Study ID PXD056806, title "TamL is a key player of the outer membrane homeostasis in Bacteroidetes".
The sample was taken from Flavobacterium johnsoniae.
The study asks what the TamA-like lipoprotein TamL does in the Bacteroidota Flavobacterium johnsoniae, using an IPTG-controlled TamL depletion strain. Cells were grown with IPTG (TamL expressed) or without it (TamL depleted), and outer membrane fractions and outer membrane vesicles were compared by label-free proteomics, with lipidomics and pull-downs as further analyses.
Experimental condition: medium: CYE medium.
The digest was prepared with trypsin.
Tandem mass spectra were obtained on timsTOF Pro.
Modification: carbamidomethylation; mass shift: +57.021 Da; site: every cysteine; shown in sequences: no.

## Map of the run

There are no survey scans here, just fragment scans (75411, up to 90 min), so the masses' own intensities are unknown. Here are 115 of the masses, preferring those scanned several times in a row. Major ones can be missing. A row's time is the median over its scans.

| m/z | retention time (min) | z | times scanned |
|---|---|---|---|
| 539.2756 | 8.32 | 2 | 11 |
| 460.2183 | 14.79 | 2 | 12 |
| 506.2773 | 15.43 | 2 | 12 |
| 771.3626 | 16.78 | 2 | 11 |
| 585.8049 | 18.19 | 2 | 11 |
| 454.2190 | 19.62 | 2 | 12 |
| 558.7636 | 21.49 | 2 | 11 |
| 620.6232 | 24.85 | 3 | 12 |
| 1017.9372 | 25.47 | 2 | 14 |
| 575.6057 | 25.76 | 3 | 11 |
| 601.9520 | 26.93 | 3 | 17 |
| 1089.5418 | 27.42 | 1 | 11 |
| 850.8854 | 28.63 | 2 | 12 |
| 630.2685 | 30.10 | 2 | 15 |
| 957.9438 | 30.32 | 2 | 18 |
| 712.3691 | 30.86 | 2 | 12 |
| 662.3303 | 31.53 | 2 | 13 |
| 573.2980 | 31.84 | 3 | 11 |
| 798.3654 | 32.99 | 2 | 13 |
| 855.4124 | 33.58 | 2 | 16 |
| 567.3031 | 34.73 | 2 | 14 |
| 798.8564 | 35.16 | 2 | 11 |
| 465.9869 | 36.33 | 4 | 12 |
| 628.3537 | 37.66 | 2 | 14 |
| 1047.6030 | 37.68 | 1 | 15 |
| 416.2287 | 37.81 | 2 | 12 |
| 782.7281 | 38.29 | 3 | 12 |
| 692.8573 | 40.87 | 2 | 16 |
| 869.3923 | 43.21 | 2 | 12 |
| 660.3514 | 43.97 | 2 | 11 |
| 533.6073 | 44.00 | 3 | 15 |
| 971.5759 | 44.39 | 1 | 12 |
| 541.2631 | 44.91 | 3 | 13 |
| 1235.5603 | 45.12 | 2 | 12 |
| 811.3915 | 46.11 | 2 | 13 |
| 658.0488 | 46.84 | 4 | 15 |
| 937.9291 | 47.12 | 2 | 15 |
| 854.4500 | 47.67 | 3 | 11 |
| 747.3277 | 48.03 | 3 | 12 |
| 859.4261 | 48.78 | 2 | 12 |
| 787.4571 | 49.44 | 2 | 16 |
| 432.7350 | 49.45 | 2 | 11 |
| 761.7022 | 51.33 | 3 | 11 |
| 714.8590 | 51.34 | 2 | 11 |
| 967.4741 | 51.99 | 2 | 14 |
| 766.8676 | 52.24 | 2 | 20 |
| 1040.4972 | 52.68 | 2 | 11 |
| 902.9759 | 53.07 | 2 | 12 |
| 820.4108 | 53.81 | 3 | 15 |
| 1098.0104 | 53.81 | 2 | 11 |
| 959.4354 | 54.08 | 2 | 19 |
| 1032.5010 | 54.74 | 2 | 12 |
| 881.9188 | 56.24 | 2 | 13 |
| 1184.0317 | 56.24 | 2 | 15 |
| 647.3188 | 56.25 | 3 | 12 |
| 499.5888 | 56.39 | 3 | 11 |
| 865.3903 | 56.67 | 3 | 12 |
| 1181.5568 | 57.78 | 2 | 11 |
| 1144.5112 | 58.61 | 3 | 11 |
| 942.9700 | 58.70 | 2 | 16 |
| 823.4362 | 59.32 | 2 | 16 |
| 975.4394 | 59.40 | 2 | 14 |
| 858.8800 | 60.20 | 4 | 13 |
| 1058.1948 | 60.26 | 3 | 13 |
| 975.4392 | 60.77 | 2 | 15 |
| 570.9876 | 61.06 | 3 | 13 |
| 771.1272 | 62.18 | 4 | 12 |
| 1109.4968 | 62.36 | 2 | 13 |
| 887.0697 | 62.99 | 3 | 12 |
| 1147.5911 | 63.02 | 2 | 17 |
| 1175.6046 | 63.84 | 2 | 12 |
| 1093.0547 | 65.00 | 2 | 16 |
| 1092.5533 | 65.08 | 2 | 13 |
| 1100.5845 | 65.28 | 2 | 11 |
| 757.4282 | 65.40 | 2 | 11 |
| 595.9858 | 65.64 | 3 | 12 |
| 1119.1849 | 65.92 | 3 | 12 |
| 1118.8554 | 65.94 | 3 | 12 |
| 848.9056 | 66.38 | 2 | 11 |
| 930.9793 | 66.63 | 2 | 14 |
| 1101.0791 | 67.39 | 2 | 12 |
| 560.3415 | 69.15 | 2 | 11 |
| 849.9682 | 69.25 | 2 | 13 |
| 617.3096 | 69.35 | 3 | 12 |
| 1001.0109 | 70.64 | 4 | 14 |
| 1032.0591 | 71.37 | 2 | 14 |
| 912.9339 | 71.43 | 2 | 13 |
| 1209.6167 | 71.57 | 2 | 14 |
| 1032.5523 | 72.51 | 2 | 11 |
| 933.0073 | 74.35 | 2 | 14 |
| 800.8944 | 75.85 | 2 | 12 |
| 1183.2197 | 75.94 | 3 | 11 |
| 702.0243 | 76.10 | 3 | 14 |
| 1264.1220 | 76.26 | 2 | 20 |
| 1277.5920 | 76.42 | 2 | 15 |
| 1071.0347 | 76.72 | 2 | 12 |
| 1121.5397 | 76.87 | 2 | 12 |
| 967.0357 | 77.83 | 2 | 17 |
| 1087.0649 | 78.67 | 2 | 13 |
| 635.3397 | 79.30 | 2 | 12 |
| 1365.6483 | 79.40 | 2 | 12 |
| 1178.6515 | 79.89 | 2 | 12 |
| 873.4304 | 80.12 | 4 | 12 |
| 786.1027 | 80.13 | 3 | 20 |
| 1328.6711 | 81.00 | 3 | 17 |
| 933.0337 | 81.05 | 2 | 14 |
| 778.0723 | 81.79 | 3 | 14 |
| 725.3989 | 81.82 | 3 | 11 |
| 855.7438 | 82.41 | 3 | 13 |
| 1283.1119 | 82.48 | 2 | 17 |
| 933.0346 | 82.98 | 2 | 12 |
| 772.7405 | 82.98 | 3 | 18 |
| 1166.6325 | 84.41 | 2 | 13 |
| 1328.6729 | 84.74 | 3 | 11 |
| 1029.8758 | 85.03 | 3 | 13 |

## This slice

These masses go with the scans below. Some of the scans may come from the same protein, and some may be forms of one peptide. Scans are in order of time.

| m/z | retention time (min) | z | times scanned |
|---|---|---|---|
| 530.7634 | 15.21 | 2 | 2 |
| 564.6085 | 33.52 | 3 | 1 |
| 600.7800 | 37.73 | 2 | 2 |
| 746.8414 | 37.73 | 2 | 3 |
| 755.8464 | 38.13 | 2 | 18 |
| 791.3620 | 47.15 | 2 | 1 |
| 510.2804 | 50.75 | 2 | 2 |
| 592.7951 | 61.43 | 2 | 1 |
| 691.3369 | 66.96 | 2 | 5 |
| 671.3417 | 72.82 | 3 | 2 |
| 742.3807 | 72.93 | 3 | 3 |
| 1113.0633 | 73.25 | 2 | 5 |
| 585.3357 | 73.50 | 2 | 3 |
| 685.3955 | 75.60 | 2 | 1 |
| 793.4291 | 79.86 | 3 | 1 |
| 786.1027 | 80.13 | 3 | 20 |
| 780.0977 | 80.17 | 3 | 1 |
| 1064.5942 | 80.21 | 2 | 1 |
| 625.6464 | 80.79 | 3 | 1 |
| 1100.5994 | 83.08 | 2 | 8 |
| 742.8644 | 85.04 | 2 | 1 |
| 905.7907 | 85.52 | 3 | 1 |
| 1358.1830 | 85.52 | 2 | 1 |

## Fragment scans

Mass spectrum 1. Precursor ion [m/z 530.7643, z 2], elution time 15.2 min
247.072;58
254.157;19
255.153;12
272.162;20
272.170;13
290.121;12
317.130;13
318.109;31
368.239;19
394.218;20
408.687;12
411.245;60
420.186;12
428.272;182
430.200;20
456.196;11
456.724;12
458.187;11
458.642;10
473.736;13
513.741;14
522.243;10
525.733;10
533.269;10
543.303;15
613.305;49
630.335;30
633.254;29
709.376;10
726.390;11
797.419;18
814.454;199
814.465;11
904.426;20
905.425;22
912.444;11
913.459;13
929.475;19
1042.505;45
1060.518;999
Likeliest peptide: MN[Deamidated]ALSDPRR
Probability: 99%
Other contenders: none close
Fragment assignments: 247.072 is b2, 272.162 is int. ALS, 290.121 is a3, 318.109 is b3, 411.245 is y3-17, 428.272 is y3, 456.724 is y8-17^2+, 522.243 is parent-17^2+, 543.303 is y4, 613.305 is y5-17, 630.335 is y5, 633.254 is b6, 726.390 is y6-17, 797.419 is y7-17, 814.454 is y7, 912.444 is y8-17, 929.475 is y8, 1060.518 is parent

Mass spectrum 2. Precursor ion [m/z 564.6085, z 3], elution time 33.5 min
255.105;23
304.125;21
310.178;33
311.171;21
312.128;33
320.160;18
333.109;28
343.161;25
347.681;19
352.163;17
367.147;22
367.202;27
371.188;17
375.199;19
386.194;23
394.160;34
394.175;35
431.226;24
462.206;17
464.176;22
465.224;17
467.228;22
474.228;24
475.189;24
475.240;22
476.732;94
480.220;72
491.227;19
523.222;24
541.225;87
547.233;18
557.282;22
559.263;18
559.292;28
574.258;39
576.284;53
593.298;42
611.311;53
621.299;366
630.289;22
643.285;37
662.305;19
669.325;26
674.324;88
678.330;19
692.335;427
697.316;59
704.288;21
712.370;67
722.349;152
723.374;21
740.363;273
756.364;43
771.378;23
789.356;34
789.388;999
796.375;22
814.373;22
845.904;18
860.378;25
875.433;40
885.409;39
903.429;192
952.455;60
Likeliest peptide: AKYFTEYPAGS[Dehydrated]GQYK
Probability: 35%
Other contenders: none close
Fragment assignments: 310.178 is y2, 352.163 is int. PAGS[Dehydrated]G, 386.194 is y8-18^2+, 394.160 is int. TEY, 476.732 is y9^2+, 480.220 is int. PAGS[Dehydrated]GQ, 611.311 is b5, 621.299 is y6, 674.324 is y7-18, 692.335 is y7, 712.370 is a6, 722.349 is b6-18, 740.363 is b6, 771.378 is y8-18, 789.388 is y8, 875.433 is a7, 885.409 is b7-18, 903.429 is b7, 952.455 is y9

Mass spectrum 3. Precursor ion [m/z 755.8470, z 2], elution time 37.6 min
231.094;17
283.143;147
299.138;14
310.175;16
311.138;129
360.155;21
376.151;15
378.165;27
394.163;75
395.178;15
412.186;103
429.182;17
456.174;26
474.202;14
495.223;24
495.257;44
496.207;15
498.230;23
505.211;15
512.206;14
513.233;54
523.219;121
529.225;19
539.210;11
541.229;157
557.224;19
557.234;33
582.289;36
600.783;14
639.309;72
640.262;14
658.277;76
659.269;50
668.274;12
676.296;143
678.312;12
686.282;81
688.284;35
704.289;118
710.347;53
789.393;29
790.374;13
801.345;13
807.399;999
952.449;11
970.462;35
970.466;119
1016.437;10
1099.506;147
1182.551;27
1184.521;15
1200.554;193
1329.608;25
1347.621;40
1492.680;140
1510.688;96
Likeliest peptide: YFTEYPAGSGQYK
Probability: 99%
Other contenders: none close
Fragment assignments: 283.143 is a2, 310.175 is y2, 311.138 is b2, 360.155 is int. FTE-18, 376.151 is int. TEY-18, 378.165 is int. FTE, 394.163 is int. TEY, 412.186 is b3, 495.257 is y4, 498.230 is int. PAGSGQ, 513.233 is a4, 523.219 is b4-18, 541.229 is b4, 582.289 is y5, 600.783 is y11^2+, 639.309 is y6, 676.296 is a5, 686.282 is b5-18, 704.289 is b5, 710.347 is y7, 789.393 is y8-18, 790.374 is y8-17, 801.345 is b6, 807.399 is y8, 952.449 is y9-18, 970.462 is y9, 1016.437 is b9, 1099.506 is y10, 1182.551 is y11-18, 1200.554 is y11, 1329.608 is y12-18, 1347.621 is y12, 1510.688 is parent

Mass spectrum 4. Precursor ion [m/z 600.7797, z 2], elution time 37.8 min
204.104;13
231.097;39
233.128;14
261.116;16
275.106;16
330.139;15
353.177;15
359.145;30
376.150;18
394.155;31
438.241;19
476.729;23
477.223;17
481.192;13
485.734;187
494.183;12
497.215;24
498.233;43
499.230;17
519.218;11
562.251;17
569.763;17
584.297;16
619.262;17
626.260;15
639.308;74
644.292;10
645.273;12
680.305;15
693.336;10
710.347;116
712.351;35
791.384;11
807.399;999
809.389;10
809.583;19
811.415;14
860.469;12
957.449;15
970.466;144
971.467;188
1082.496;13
Compared with scan 3, this peptide measures about 310.13 Da lighter. The peaks in common include scan 3's y6, y7, y8 and y9. Moved by the same mass: scan 3's b4 to 231.097 (b2 here), b5 to 394.155 (b3 here).
Likeliest peptide: TEYPAGSGQYK
Probability: 99%
Other contenders: none close
Fragment assignments: 231.097 is b2, 330.139 is int. GSGQ, 376.150 is b3-18, 394.155 is b3, 476.729 is y9-18^2+, 477.223 is y9-17^2+, 485.734 is y9^2+, 498.233 is int. PAGSGQ, 562.251 is b5, 639.308 is y6, 710.347 is y7, 807.399 is y8, 970.466 is y9

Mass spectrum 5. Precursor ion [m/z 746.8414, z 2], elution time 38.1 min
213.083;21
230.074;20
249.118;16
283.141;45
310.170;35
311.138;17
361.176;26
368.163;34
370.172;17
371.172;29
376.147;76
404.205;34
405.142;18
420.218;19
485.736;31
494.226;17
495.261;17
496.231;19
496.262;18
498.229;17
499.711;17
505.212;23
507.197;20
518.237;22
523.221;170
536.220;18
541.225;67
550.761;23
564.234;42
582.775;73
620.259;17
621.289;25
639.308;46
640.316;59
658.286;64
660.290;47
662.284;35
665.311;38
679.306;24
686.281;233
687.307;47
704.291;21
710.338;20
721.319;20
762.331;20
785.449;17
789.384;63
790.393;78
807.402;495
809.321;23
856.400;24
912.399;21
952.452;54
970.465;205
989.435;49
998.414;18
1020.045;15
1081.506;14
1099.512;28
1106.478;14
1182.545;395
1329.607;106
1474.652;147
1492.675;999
Against scan 3, this peptide measures about 18.01 Da lighter. Recurring here: that scan's b2, y2, y4, y6, y7, y8, y9 and y10. Moved by the same mass: that scan's b4 to 523.221, b5 to 686.281, b9 to 998.414, y11 to 1182.545, y12 to 1329.607.
Likeliest peptide: YFT[Dehydrated]EYPAGSGQYK
Probability: 85%
Other contenders: none close
Fragment assignments: 283.141 is a2, 310.170 is y2, 311.138 is b2, 370.172 is int. PAGSG, 404.205 is y8^2+, 485.736 is y9^2+, 495.261 is y4, 498.229 is int. PAGSGQ, 505.212 is b4-18, 523.221 is b4, 582.775 is y11-18^2+, 621.289 is y6-18, 639.308 is y6, 658.286 is a5, 665.311 is y12^2+, 686.281 is b5, 710.338 is y7, 789.384 is y8-18, 807.402 is y8, 952.452 is y9-18, 970.465 is y9, 998.414 is b9, 1081.506 is y10-18, 1099.512 is y10, 1182.545 is y11, 1329.607 is y12, 1492.675 is parent

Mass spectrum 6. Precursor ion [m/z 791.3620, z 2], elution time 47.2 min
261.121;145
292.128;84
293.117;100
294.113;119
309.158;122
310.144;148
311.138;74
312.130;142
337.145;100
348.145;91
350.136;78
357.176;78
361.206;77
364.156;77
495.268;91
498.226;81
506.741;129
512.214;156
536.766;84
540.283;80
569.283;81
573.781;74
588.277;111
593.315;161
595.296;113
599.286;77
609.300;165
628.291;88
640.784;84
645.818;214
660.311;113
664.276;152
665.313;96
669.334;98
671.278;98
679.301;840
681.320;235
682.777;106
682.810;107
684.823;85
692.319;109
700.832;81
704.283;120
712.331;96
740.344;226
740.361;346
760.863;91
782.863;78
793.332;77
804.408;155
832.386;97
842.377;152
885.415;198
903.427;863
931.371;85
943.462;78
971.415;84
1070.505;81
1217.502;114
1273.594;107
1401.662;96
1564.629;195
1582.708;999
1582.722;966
Likeliest peptide: AKYFTEYPAGSGQY
Probability: 90%
Other contenders: none close
Fragment assignments: 292.128 is y2-18, 293.117 is y2-17, 310.144 is y2, 350.136 is y3-17, 540.283 is int. KYFT, 593.315 is b5-18, 599.286 is b11-18^2+, 628.291 is b12-17^2+, 679.301 is y7, 692.319 is b13-17^2+, 700.832 is b13^2+, 740.361 is b6, 782.863 is parent-17^2+, 842.377 is y8, 885.415 is b7-18, 903.427 is b7, 971.415 is y9

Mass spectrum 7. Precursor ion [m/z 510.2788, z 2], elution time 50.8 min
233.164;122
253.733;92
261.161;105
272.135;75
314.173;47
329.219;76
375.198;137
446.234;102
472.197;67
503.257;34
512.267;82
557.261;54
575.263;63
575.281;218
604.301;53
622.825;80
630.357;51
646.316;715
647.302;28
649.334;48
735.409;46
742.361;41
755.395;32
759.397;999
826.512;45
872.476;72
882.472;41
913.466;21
Likeliest peptide: FLLAEAAER
Probability: 99%
Other contenders: none close
Fragment assignments: 233.164 is a2, 261.161 is b2, 314.173 is int. LAE, 375.198 is y3, 446.234 is y4, 557.261 is y5-18, 575.281 is y5, 646.316 is y6, 759.397 is y7, 872.476 is y8

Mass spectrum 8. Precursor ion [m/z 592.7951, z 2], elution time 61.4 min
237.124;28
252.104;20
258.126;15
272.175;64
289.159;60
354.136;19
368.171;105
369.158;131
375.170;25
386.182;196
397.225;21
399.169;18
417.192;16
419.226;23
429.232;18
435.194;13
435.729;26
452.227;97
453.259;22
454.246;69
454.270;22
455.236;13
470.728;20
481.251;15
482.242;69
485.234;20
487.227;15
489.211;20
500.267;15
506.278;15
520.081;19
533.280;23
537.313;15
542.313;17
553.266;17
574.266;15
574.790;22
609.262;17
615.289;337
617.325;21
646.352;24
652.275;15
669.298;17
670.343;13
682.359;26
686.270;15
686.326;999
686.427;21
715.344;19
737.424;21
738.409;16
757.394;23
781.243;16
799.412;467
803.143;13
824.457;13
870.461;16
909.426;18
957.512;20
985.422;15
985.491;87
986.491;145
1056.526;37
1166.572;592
Likeliest peptide: QAWIAYYNR
Probability: 99%
Other contenders: none close
Fragment assignments: 258.126 is int. AW, 289.159 is y2, 368.171 is b3-18, 369.158 is b3-17, 386.182 is b3, 435.194 is y3-17, 452.227 is y3, 481.251 is b4-18, 482.242 is b4-17, 615.289 is y4, 669.298 is y5-17, 686.326 is y5, 799.412 is y6, 985.491 is y7, 1056.526 is y8

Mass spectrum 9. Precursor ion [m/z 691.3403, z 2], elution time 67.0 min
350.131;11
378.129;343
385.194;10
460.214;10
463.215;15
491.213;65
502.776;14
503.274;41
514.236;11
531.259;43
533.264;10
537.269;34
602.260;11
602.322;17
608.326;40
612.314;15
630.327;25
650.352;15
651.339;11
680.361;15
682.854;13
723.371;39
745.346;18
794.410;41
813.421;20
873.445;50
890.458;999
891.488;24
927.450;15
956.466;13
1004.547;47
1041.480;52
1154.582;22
Likeliest peptide: DDFLPANTFVN[Deamidated]K
Probability: 30%
Other contenders: DDFLPAN[Deamidated]TFVNK (confidence 25%)
Fragment assignments for the first candidate: 350.131 is a3, 378.129 is b3, 491.213 is b4, 502.776 is y9^2+, 531.259 is int. PANTF, 630.327 is int. PANTFV, 723.371 is y6, 794.410 is y7, 873.445 is y8-18, 1004.547 is y9

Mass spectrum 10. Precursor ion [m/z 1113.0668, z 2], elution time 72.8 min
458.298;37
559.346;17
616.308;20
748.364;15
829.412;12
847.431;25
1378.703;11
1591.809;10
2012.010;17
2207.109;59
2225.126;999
Likeliest peptide: GGVYGTVNVYGDFSHLTPTIK
Probability: 90%
Other contenders: none close
Fragment assignments: 458.298 is y4, 559.346 is y5, 616.308 is b7-18, 748.364 is b8, 847.431 is b9, 1378.703 is y12, 1591.809 is y14, 2012.010 is y18, 2225.126 is parent

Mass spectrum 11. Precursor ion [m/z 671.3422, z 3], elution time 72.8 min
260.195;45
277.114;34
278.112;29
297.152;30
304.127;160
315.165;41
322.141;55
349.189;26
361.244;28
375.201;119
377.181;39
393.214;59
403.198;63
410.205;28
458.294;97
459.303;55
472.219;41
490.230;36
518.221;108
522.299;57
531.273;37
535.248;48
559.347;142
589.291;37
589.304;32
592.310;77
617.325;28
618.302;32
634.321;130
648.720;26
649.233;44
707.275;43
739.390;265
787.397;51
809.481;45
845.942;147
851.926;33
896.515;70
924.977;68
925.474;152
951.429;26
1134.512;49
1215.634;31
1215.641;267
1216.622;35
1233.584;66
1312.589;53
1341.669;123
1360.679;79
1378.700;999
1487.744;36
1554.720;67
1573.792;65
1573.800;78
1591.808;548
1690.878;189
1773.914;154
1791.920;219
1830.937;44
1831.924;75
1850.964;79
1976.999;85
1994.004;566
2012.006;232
Compared with scan 10, this peptide measures about 213.11 Da lighter. Shared peaks include that scan's y4, y5, y12 and y14. Shifted by that mass: that scan's b8 to 535.248 (b5 here), b9 to 634.321 (b6 here).
Likeliest peptide: YGTVNVYGDFSHLTPTIK
Probability: 99%
Other contenders: none close
Fragment assignments: 260.195 is y2, 304.127 is b3-18, 315.165 is int. TVN, 322.141 is b3, 361.244 is y3, 377.181 is int. NVY, 403.198 is b4-18, 458.294 is y4, 518.221 is b5-17, 522.299 is y9^2+, 535.248 is b5, 559.347 is y5, 634.321 is b6, 739.390 is y13^2+, 787.397 is y14-18^2+, 809.481 is y7, 845.942 is y15^2+, 896.515 is y8, 924.977 is y17^2+, 951.429 is b9-18, 1215.634 is y11, 1360.679 is y12-18, 1378.700 is y12, 1554.720 is b14, 1573.800 is y14-18, 1591.808 is y14, 1690.878 is y15, 1773.914 is y16-18, 1791.920 is y16, 1830.937 is y17-18, 1831.924 is y17-17, 2012.006 is parent

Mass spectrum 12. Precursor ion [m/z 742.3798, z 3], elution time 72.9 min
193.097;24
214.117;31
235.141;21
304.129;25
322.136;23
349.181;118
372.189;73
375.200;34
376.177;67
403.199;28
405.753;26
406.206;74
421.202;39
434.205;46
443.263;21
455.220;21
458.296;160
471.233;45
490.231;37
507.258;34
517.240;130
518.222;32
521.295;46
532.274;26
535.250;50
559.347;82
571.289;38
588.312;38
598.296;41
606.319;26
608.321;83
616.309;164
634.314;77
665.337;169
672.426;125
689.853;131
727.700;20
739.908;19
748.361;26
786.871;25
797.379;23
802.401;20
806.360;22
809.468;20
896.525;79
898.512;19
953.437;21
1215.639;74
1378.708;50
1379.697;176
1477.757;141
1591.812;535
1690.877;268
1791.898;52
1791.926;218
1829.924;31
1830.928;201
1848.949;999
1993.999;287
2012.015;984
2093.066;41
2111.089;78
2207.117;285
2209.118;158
Same neutral mass as scan 10, at another charge and at about the same time. Recurring here: scan 10's b8, y4, y5, y12, y14 and y18.
Likeliest peptide: GGVYGTVNVYGDFSHLTPTIK
Probability: 99%
Other contenders: none close
Fragment assignments: 214.117 is b3, 372.189 is int. GTVN, 406.206 is a5, 434.205 is b5, 458.296 is y4, 507.258 is a6, 517.240 is b6-18, 535.250 is b6, 559.347 is y5, 571.289 is y10-17^2+, 608.321 is y11^2+, 616.309 is b7-18, 634.314 is b7, 672.426 is y6, 689.853 is y12^2+, 748.361 is b8, 896.525 is y8, 1215.639 is y11, 1378.708 is y12, 1477.757 is y13, 1591.812 is y14, 1690.877 is y15, 1791.926 is y16, 1830.928 is y17-18, 1848.949 is y17, 1993.999 is y18-18, 2012.015 is y18, 2093.066 is y19-18, 2111.089 is y19

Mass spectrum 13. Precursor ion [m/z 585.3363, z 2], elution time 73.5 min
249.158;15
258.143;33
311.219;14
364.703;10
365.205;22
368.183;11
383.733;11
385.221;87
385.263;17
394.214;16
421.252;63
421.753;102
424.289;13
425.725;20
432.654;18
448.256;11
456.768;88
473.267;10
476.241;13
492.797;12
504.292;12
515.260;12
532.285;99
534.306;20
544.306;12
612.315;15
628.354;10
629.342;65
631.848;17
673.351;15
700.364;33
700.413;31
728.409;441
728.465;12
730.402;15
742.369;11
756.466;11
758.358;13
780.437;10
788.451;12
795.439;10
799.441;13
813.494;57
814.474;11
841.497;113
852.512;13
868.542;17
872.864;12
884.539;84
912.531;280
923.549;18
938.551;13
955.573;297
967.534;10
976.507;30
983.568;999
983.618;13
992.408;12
Likeliest peptide: RLDFPVLAAPA
Probability: 99%
Other contenders: none close
Fragment assignments: 258.143 is y3, 364.703 is b6^2+, 385.221 is b3, 421.252 is b7^2+, 448.256 is b8-17^2+, 456.768 is b8^2+, 504.292 is a4, 515.260 is b4-17, 532.285 is b4, 612.315 is b5-17, 629.342 is b5, 700.413 is a6, 728.409 is b6, 813.494 is a7, 841.497 is b7, 884.539 is a8, 912.531 is b8, 955.573 is a9, 983.568 is b9

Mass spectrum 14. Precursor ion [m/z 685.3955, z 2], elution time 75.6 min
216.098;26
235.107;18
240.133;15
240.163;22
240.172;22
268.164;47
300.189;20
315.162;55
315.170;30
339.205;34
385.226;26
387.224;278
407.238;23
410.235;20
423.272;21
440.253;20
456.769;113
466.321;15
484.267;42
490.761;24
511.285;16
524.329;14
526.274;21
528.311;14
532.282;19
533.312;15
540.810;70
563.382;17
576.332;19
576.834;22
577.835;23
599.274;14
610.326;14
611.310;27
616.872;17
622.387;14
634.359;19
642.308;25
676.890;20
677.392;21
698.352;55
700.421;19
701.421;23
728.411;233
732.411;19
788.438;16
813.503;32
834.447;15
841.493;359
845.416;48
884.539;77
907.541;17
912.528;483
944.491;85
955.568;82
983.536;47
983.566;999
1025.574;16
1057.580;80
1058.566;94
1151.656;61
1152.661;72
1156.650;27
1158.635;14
Compared with scan 13, the neutral mass is about 200.12 Da heavier. Recurring here: that scan's b6, b7, b8, b8^2+ and b9.
Likeliest peptide: RLDFPVLAAPAVT
Probability: 99%
Other contenders: none close
Fragment assignments: 240.133 is int. AAP, 268.164 is int. PAV, 339.205 is int. APAV, 387.224 is y4, 440.253 is y5-18, 456.769 is b8^2+, 511.285 is y6-18, 540.810 is b10^2+, 576.332 is b11^2+, 576.834 is b11^2+ M+1, 728.411 is b6, 813.503 is a7, 841.493 is b7, 884.539 is a8, 912.528 is b8, 955.568 is a9, 983.566 is b9, 1151.656 is b11, 1152.661 is b11 M+1

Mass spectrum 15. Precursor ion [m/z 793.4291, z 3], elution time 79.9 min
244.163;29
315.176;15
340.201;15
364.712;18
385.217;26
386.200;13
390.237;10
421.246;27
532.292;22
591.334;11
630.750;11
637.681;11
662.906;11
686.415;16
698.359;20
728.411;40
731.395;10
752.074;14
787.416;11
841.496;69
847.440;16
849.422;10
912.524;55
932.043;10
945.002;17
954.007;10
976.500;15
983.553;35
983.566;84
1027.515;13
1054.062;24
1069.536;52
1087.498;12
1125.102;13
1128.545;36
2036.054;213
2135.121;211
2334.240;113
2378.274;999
Relative to scan 14, this peptide measures about 1008.49 Da heavier. Shared peaks include scan 14's b6, b7, b8 and b9.
Likeliest peptide: RLDFPVLAAPAVTFGDITEVPK plus a sodium ion in place of a proton (+21.982 Da), site not determined
Probability: 90%
Other contenders: none close
Fragment assignments: 244.163 is y2, 315.176 is b5^2+, 364.712 is b6^2+, 385.217 is b3, 421.246 is b7^2+, 532.292 is b4, 686.415 is y6, 698.359 is y13^2+, 728.411 is b6, 787.416 is parent-18^3+, 841.496 is b7, 912.524 is b8, 945.002 is b18-18^2+, 954.007 is b18^2+, 983.566 is b9, 1027.515 is y9, 1128.545 is y10, 2036.054 is b19, 2135.121 is b20, 2378.274 is parent

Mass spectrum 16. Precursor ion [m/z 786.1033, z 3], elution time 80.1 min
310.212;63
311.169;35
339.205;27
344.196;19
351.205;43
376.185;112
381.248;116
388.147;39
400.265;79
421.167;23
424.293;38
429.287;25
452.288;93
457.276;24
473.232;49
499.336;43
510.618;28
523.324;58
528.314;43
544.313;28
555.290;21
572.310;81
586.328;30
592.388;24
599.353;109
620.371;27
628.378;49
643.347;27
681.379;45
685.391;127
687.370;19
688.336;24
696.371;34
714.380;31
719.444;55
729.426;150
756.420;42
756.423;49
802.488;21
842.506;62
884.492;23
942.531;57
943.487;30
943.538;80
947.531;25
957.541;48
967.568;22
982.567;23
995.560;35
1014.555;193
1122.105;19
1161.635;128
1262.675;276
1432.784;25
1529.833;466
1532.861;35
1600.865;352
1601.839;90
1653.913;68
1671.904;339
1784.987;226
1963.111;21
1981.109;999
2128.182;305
Likeliest peptide: LDFPVLAAPAVTFGDITEVPKR
Probability: 99%
Other contenders: none close
Fragment assignments: 310.212 is int. PVL, 311.169 is int. AAPA, 339.205 is int. APAV, 344.196 is int. FPV, 376.185 is b3, 381.248 is int. PVLA, 400.265 is y3, 452.288 is int. PVLAA, 473.232 is b4, 499.336 is y4, 544.313 is a5, 572.310 is b5, 628.378 is y5, 681.379 is y12^2+, 685.391 is b6, 729.426 is y6, 756.420 is y14-18^2+, 756.423 is b7, 842.506 is y7, 884.492 is y17-17^2+, 942.531 is y18^2+, 957.541 is y8, 995.560 is b10, 1014.555 is y9, 1122.105 is y21^2+, 1161.635 is y10, 1262.675 is y11, 1432.784 is y13, 1529.833 is y14, 1600.865 is y15, 1653.913 is y16-18, 1671.904 is y16, 1784.987 is y17, 1963.111 is y19-18, 1981.109 is y19, 2128.182 is y20

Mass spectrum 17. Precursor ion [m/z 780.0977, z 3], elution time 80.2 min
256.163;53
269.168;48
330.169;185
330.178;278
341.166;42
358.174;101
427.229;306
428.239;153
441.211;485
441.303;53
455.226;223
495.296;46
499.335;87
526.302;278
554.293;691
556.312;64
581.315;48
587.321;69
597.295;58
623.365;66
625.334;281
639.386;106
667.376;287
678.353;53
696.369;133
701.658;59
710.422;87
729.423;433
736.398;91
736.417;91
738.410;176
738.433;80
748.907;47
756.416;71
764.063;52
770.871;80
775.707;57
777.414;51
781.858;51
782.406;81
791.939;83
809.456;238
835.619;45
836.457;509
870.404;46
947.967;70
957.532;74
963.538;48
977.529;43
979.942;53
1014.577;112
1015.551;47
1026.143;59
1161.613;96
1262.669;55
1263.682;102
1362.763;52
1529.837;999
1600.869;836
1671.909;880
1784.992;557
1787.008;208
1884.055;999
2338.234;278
Compared with scan 16, this peptide measures about 18.02 Da lighter. Recurring here: that scan's y8, y9, y10, y11, y14, y15, y16 and y17. Moved by the same mass: scan 16's b3 to 358.174, b4 to 455.226, b5 to 554.293, b6 to 667.376, b7 to 738.410.
Likeliest peptide: LD[Dehydrated]FPVLAAPAVTFGDITEVPKR
Probability: 85%
Other contenders: none close
Fragment assignments: 256.163 is int. LAA, 330.178 is a3, 358.174 is b3, 441.211 is int. D[Dehydrated]FPV, 455.226 is b4, 499.335 is y4, 526.302 is a5, 554.293 is b5, 581.315 is y10^2+, 639.386 is a6, 667.376 is b6, 710.422 is a7, 729.423 is y6, 738.410 is b7, 756.416 is y14-18^2+, 791.939 is y15-18^2+, 809.456 is b8, 836.457 is y16^2+, 957.532 is y8, 977.529 is b10, 1014.577 is y9, 1161.613 is y10, 1262.669 is y11, 1529.837 is y14, 1600.869 is y15, 1671.909 is y16, 1784.992 is y17, 1884.055 is y18

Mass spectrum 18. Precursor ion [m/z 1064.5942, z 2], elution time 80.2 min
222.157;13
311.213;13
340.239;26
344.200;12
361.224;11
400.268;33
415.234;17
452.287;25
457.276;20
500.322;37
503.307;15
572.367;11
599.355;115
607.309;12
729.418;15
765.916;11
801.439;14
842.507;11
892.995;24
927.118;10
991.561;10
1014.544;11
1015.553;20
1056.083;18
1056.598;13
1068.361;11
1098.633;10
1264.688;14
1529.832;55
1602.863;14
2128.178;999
Relative to scan 16, the neutral mass is about 228.11 Da lighter. Recurring here: scan 16's y3, y6, y7, y9 and y14. Moved by the same mass: that scan's b5 to 344.200 (b3 here), b6 to 457.276 (b4 here).
Likeliest peptide: FPVLAAPAVTFGDITEVPKR
Probability: 90%
Other contenders: none close
Fragment assignments: 344.200 is b3, 400.268 is y3, 457.276 is b4, 599.355 is b6, 729.418 is y6, 842.507 is y7, 892.995 is y17^2+, 1014.544 is y9, 1056.083 is parent-17^2+, 1529.832 is y14, 2128.178 is parent

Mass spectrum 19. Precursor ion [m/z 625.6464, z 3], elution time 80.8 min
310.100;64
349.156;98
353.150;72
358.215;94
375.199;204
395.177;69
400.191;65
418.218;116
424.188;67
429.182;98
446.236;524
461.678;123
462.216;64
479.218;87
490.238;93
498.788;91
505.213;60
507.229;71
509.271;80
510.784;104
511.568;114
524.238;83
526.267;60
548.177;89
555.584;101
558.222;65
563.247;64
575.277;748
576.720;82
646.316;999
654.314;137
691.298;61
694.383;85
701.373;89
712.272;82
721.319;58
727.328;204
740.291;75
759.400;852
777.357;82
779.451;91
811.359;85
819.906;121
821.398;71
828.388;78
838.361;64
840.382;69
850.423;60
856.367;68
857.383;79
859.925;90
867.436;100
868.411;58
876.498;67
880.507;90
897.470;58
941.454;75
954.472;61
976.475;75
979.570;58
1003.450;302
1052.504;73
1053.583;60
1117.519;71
Against scan 7, this peptide measures about 855.37 Da heavier. Shared peaks include that scan's y3, y4, y5, y6 and y7.
Likeliest peptide: FTYSEVEFLLAEAAER
Probability: 99%
Other contenders: none close
Fragment assignments: 375.199 is y3, 446.236 is y4, 575.277 is y5, 646.316 is y6, 727.328 is b6, 759.400 is y7, 838.361 is b7-18, 856.367 is b7, 1003.450 is b8

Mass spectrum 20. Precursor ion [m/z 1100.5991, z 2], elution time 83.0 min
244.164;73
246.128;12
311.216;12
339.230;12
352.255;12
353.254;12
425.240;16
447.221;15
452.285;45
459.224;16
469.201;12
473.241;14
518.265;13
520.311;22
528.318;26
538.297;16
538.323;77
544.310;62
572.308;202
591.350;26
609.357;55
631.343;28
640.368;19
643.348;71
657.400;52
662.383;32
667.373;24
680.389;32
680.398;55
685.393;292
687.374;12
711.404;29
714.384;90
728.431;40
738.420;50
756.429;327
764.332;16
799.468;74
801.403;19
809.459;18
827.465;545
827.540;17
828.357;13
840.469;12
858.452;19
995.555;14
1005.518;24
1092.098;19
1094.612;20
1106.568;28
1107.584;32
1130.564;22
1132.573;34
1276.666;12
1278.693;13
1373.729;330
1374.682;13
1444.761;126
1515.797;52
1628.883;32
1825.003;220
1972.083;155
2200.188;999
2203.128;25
Against scan 16, the neutral mass is about 156.10 Da lighter. Shared peaks include scan 16's b4, b5, b6, b7 and b10. Moved by the same mass: that scan's y3 to 244.164 (y2 here), y9 to 858.452 (y8 here), y10 to 1005.518 (y9 here), y11 to 1106.568 (y10 here), y13 to 1276.666 (y12 here).
Likeliest peptide: LDFPVLAAPAVTFGDITEVPK
Probability: 99%
Other contenders: none close
Fragment assignments: 244.164 is y2, 452.285 is int. PVLAA, 459.224 is int. DFPV, 473.241 is b4, 544.310 is a5, 572.308 is b5, 667.373 is b6-18, 685.393 is b6, 687.374 is y13^2+, 714.384 is y14-17^2+, 728.431 is a7, 738.420 is b7-18, 756.429 is b7, 799.468 is a8, 809.459 is b8-18, 827.465 is b8, 858.452 is y8, 995.555 is b10, 1005.518 is y9, 1092.098 is parent-17^2+, 1094.612 is b11, 1106.568 is y10, 1276.666 is y12, 1373.729 is y13, 1444.761 is y14, 1515.797 is y15, 1628.883 is y16, 1825.003 is y18, 1972.083 is y19, 2200.188 is parent

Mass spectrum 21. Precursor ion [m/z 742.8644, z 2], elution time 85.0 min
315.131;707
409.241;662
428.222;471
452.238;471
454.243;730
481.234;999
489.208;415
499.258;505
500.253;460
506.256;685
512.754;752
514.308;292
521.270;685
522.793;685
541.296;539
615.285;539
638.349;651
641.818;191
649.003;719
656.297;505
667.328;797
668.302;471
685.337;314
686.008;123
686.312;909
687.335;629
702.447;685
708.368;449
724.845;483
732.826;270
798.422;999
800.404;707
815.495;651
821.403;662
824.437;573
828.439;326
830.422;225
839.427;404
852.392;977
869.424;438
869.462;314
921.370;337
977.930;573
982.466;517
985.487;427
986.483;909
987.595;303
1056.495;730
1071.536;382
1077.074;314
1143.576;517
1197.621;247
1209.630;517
Likeliest peptide: IGEQAWIAYYN[Deamidated]R
Probability: 65%
Other contenders: IGEQAWIAYYNR[Deamidated] (confidence 15%)
Fragment assignments for the first candidate: 315.131 is int. GEQ, 428.222 is b4, 499.258 is b5, 667.328 is b6-18, 685.337 is b6, 798.422 is b7, 800.404 is y6, 869.462 is b8, 986.483 is y7

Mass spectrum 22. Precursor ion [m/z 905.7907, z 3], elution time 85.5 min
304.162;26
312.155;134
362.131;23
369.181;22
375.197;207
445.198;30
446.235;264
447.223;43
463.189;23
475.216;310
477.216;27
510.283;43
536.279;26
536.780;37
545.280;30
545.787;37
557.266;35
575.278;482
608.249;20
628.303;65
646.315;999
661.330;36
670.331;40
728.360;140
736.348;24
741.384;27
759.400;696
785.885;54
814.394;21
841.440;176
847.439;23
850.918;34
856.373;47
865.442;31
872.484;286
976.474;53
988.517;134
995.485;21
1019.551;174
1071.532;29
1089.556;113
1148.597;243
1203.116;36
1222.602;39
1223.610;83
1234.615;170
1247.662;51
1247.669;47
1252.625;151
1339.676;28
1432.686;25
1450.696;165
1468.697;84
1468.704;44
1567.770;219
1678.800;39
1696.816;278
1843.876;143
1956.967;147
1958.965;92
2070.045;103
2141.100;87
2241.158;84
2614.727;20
Compared with scan 19, the neutral mass is about 840.43 Da heavier. Recurring here: that scan's y3, y4, y5, y6 and y7. Moved by the same mass: scan 19's b6 to 1567.770 (b14 here), b7 to 1696.816 (b15 here), b8 to 1843.876 (b16 here).
Likeliest peptide: DPVYPGVLFTYSEVEFLLAEAAER
Probability: 99%
Other contenders: none close
Fragment assignments: 304.162 is y2, 312.155 is b3, 375.197 is y3, 446.235 is y4, 447.223 is a4, 475.216 is b4, 510.283 is y9^2+, 557.266 is y5-18, 575.278 is y5, 628.303 is y6-18, 646.315 is y6, 728.360 is b7, 741.384 is y7-18, 759.400 is y7, 841.440 is b8, 872.484 is y8, 988.517 is b9, 1019.551 is y9, 1089.556 is b10, 1148.597 is y10, 1234.615 is b11-18, 1247.662 is y11, 1252.625 is b11, 1450.696 is b13-18, 1468.697 is b13, 1567.770 is b14, 1678.800 is b15-18, 1696.816 is b15, 1843.876 is b16, 1956.967 is b17, 2070.045 is b18, 2141.100 is b19, 2241.158 is y20

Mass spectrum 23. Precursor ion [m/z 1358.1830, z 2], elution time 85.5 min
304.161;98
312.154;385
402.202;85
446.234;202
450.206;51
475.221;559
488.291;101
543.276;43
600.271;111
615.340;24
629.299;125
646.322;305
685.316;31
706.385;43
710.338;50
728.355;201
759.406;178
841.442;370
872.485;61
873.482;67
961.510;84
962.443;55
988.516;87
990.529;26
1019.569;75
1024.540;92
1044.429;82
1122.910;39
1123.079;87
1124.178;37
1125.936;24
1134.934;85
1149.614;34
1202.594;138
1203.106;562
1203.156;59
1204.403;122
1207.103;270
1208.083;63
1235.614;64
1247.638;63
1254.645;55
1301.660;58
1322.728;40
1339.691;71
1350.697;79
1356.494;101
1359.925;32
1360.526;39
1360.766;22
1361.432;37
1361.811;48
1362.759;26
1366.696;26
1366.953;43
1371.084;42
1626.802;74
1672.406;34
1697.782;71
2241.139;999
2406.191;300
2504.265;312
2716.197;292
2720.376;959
The same neutral mass as scan 22, in a different charge state and at about the same time. Shared peaks include that scan's y2, y4, y6, y7, y8, y9, y11 and y20.
Likeliest peptide: DPVYPGVLFTYSEVEFLLAEAAER
Probability: 99%
Other contenders: none close
Fragment assignments: 304.161 is y2, 312.154 is b3, 446.234 is y4, 475.221 is b4, 629.299 is b6, 646.322 is y6, 710.338 is b7-18, 728.355 is b7, 759.406 is y7, 841.442 is b8, 872.485 is y8, 873.482 is y8 M+1, 988.516 is b9, 1019.569 is y9, 1202.594 is y21^2+, 1247.638 is y11, 1626.802 is y14, 2241.139 is y20

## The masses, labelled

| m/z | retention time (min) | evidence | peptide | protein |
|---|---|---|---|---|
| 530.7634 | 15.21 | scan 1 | MN[Deamidated]ALSDPRR | RagB/SusD domain protein (A5FMX2) |
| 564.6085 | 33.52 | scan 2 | AKYFTEYPAGS[Dehydrated]GQYK (only a guess) | RagB/SusD domain protein (A5FMX2), if the peptide is right |
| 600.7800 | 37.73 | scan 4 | TEYPAGSGQYK | RagB/SusD domain protein (A5FMX2) |
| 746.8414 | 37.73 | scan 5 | YFT[Dehydrated]EYPAGSGQYK | RagB/SusD domain protein (A5FMX2) |
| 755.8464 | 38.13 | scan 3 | YFTEYPAGSGQYK | RagB/SusD domain protein (A5FMX2) |
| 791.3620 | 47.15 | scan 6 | AKYFTEYPAGSGQY | RagB/SusD domain protein (A5FMX2) |
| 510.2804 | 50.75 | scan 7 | FLLAEAAER | RagB/SusD domain protein (A5FMX2) |
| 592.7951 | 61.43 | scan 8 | QAWIAYYNR | RagB/SusD domain protein (A5FMX2) |
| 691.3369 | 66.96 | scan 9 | DDFLPANTFVN[Deamidated]K (only a guess) | RagB/SusD domain protein (A5FMX2), if the peptide is right |
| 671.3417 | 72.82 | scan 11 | YGTVNVYGDFSHLTPTIK | RagB/SusD domain protein (A5FMX2) |
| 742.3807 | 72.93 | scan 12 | GGVYGTVNVYGDFSHLTPTIK | RagB/SusD domain protein (A5FMX2) |
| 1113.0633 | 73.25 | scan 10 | GGVYGTVNVYGDFSHLTPTIK | RagB/SusD domain protein (A5FMX2) |
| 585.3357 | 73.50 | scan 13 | RLDFPVLAAPA | RagB/SusD domain protein (A5FMX2) |
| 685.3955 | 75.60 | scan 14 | RLDFPVLAAPAVT | RagB/SusD domain protein (A5FMX2) |
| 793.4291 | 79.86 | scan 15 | RLDFPVLAAPAVTFGDITEVPK and a sodium ion in place of a proton (+21.982 Da), position not fixed by the fragments | RagB/SusD domain protein (A5FMX2) |
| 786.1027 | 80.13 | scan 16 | LDFPVLAAPAVTFGDITEVPKR | RagB/SusD domain protein (A5FMX2) |
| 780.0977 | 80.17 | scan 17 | LD[Dehydrated]FPVLAAPAVTFGDITEVPKR | RagB/SusD domain protein (A5FMX2) |
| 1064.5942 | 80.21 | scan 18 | FPVLAAPAVTFGDITEVPKR | RagB/SusD domain protein (A5FMX2) |
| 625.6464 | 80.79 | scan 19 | FTYSEVEFLLAEAAER | RagB/SusD domain protein (A5FMX2) |
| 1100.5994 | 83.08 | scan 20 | LDFPVLAAPAVTFGDITEVPK | RagB/SusD domain protein (A5FMX2) |
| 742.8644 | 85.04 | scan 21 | IGEQAWIAYYN[Deamidated]R (uncertain) | RagB/SusD domain protein (A5FMX2), if the peptide is right |
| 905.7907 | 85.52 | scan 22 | DPVYPGVLFTYSEVEFLLAEAAER | RagB/SusD domain protein (A5FMX2) |
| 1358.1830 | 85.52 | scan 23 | DPVYPGVLFTYSEVEFLLAEAAER | RagB/SusD domain protein (A5FMX2) |

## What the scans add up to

- Scans 1, 3, 4, 5, 6, 7, 8, 10, 11, 12, 13, 14, 15, 16, 17, 18, 19, 20, 22 and 23: 16 peptides of RagB/SusD domain protein (Fjoh_0404, A5FMX2). These scans cover residues 289-357, 412-420 and 430-452 of its 488 residues. Scans 2, 9 and 21 may belong here too.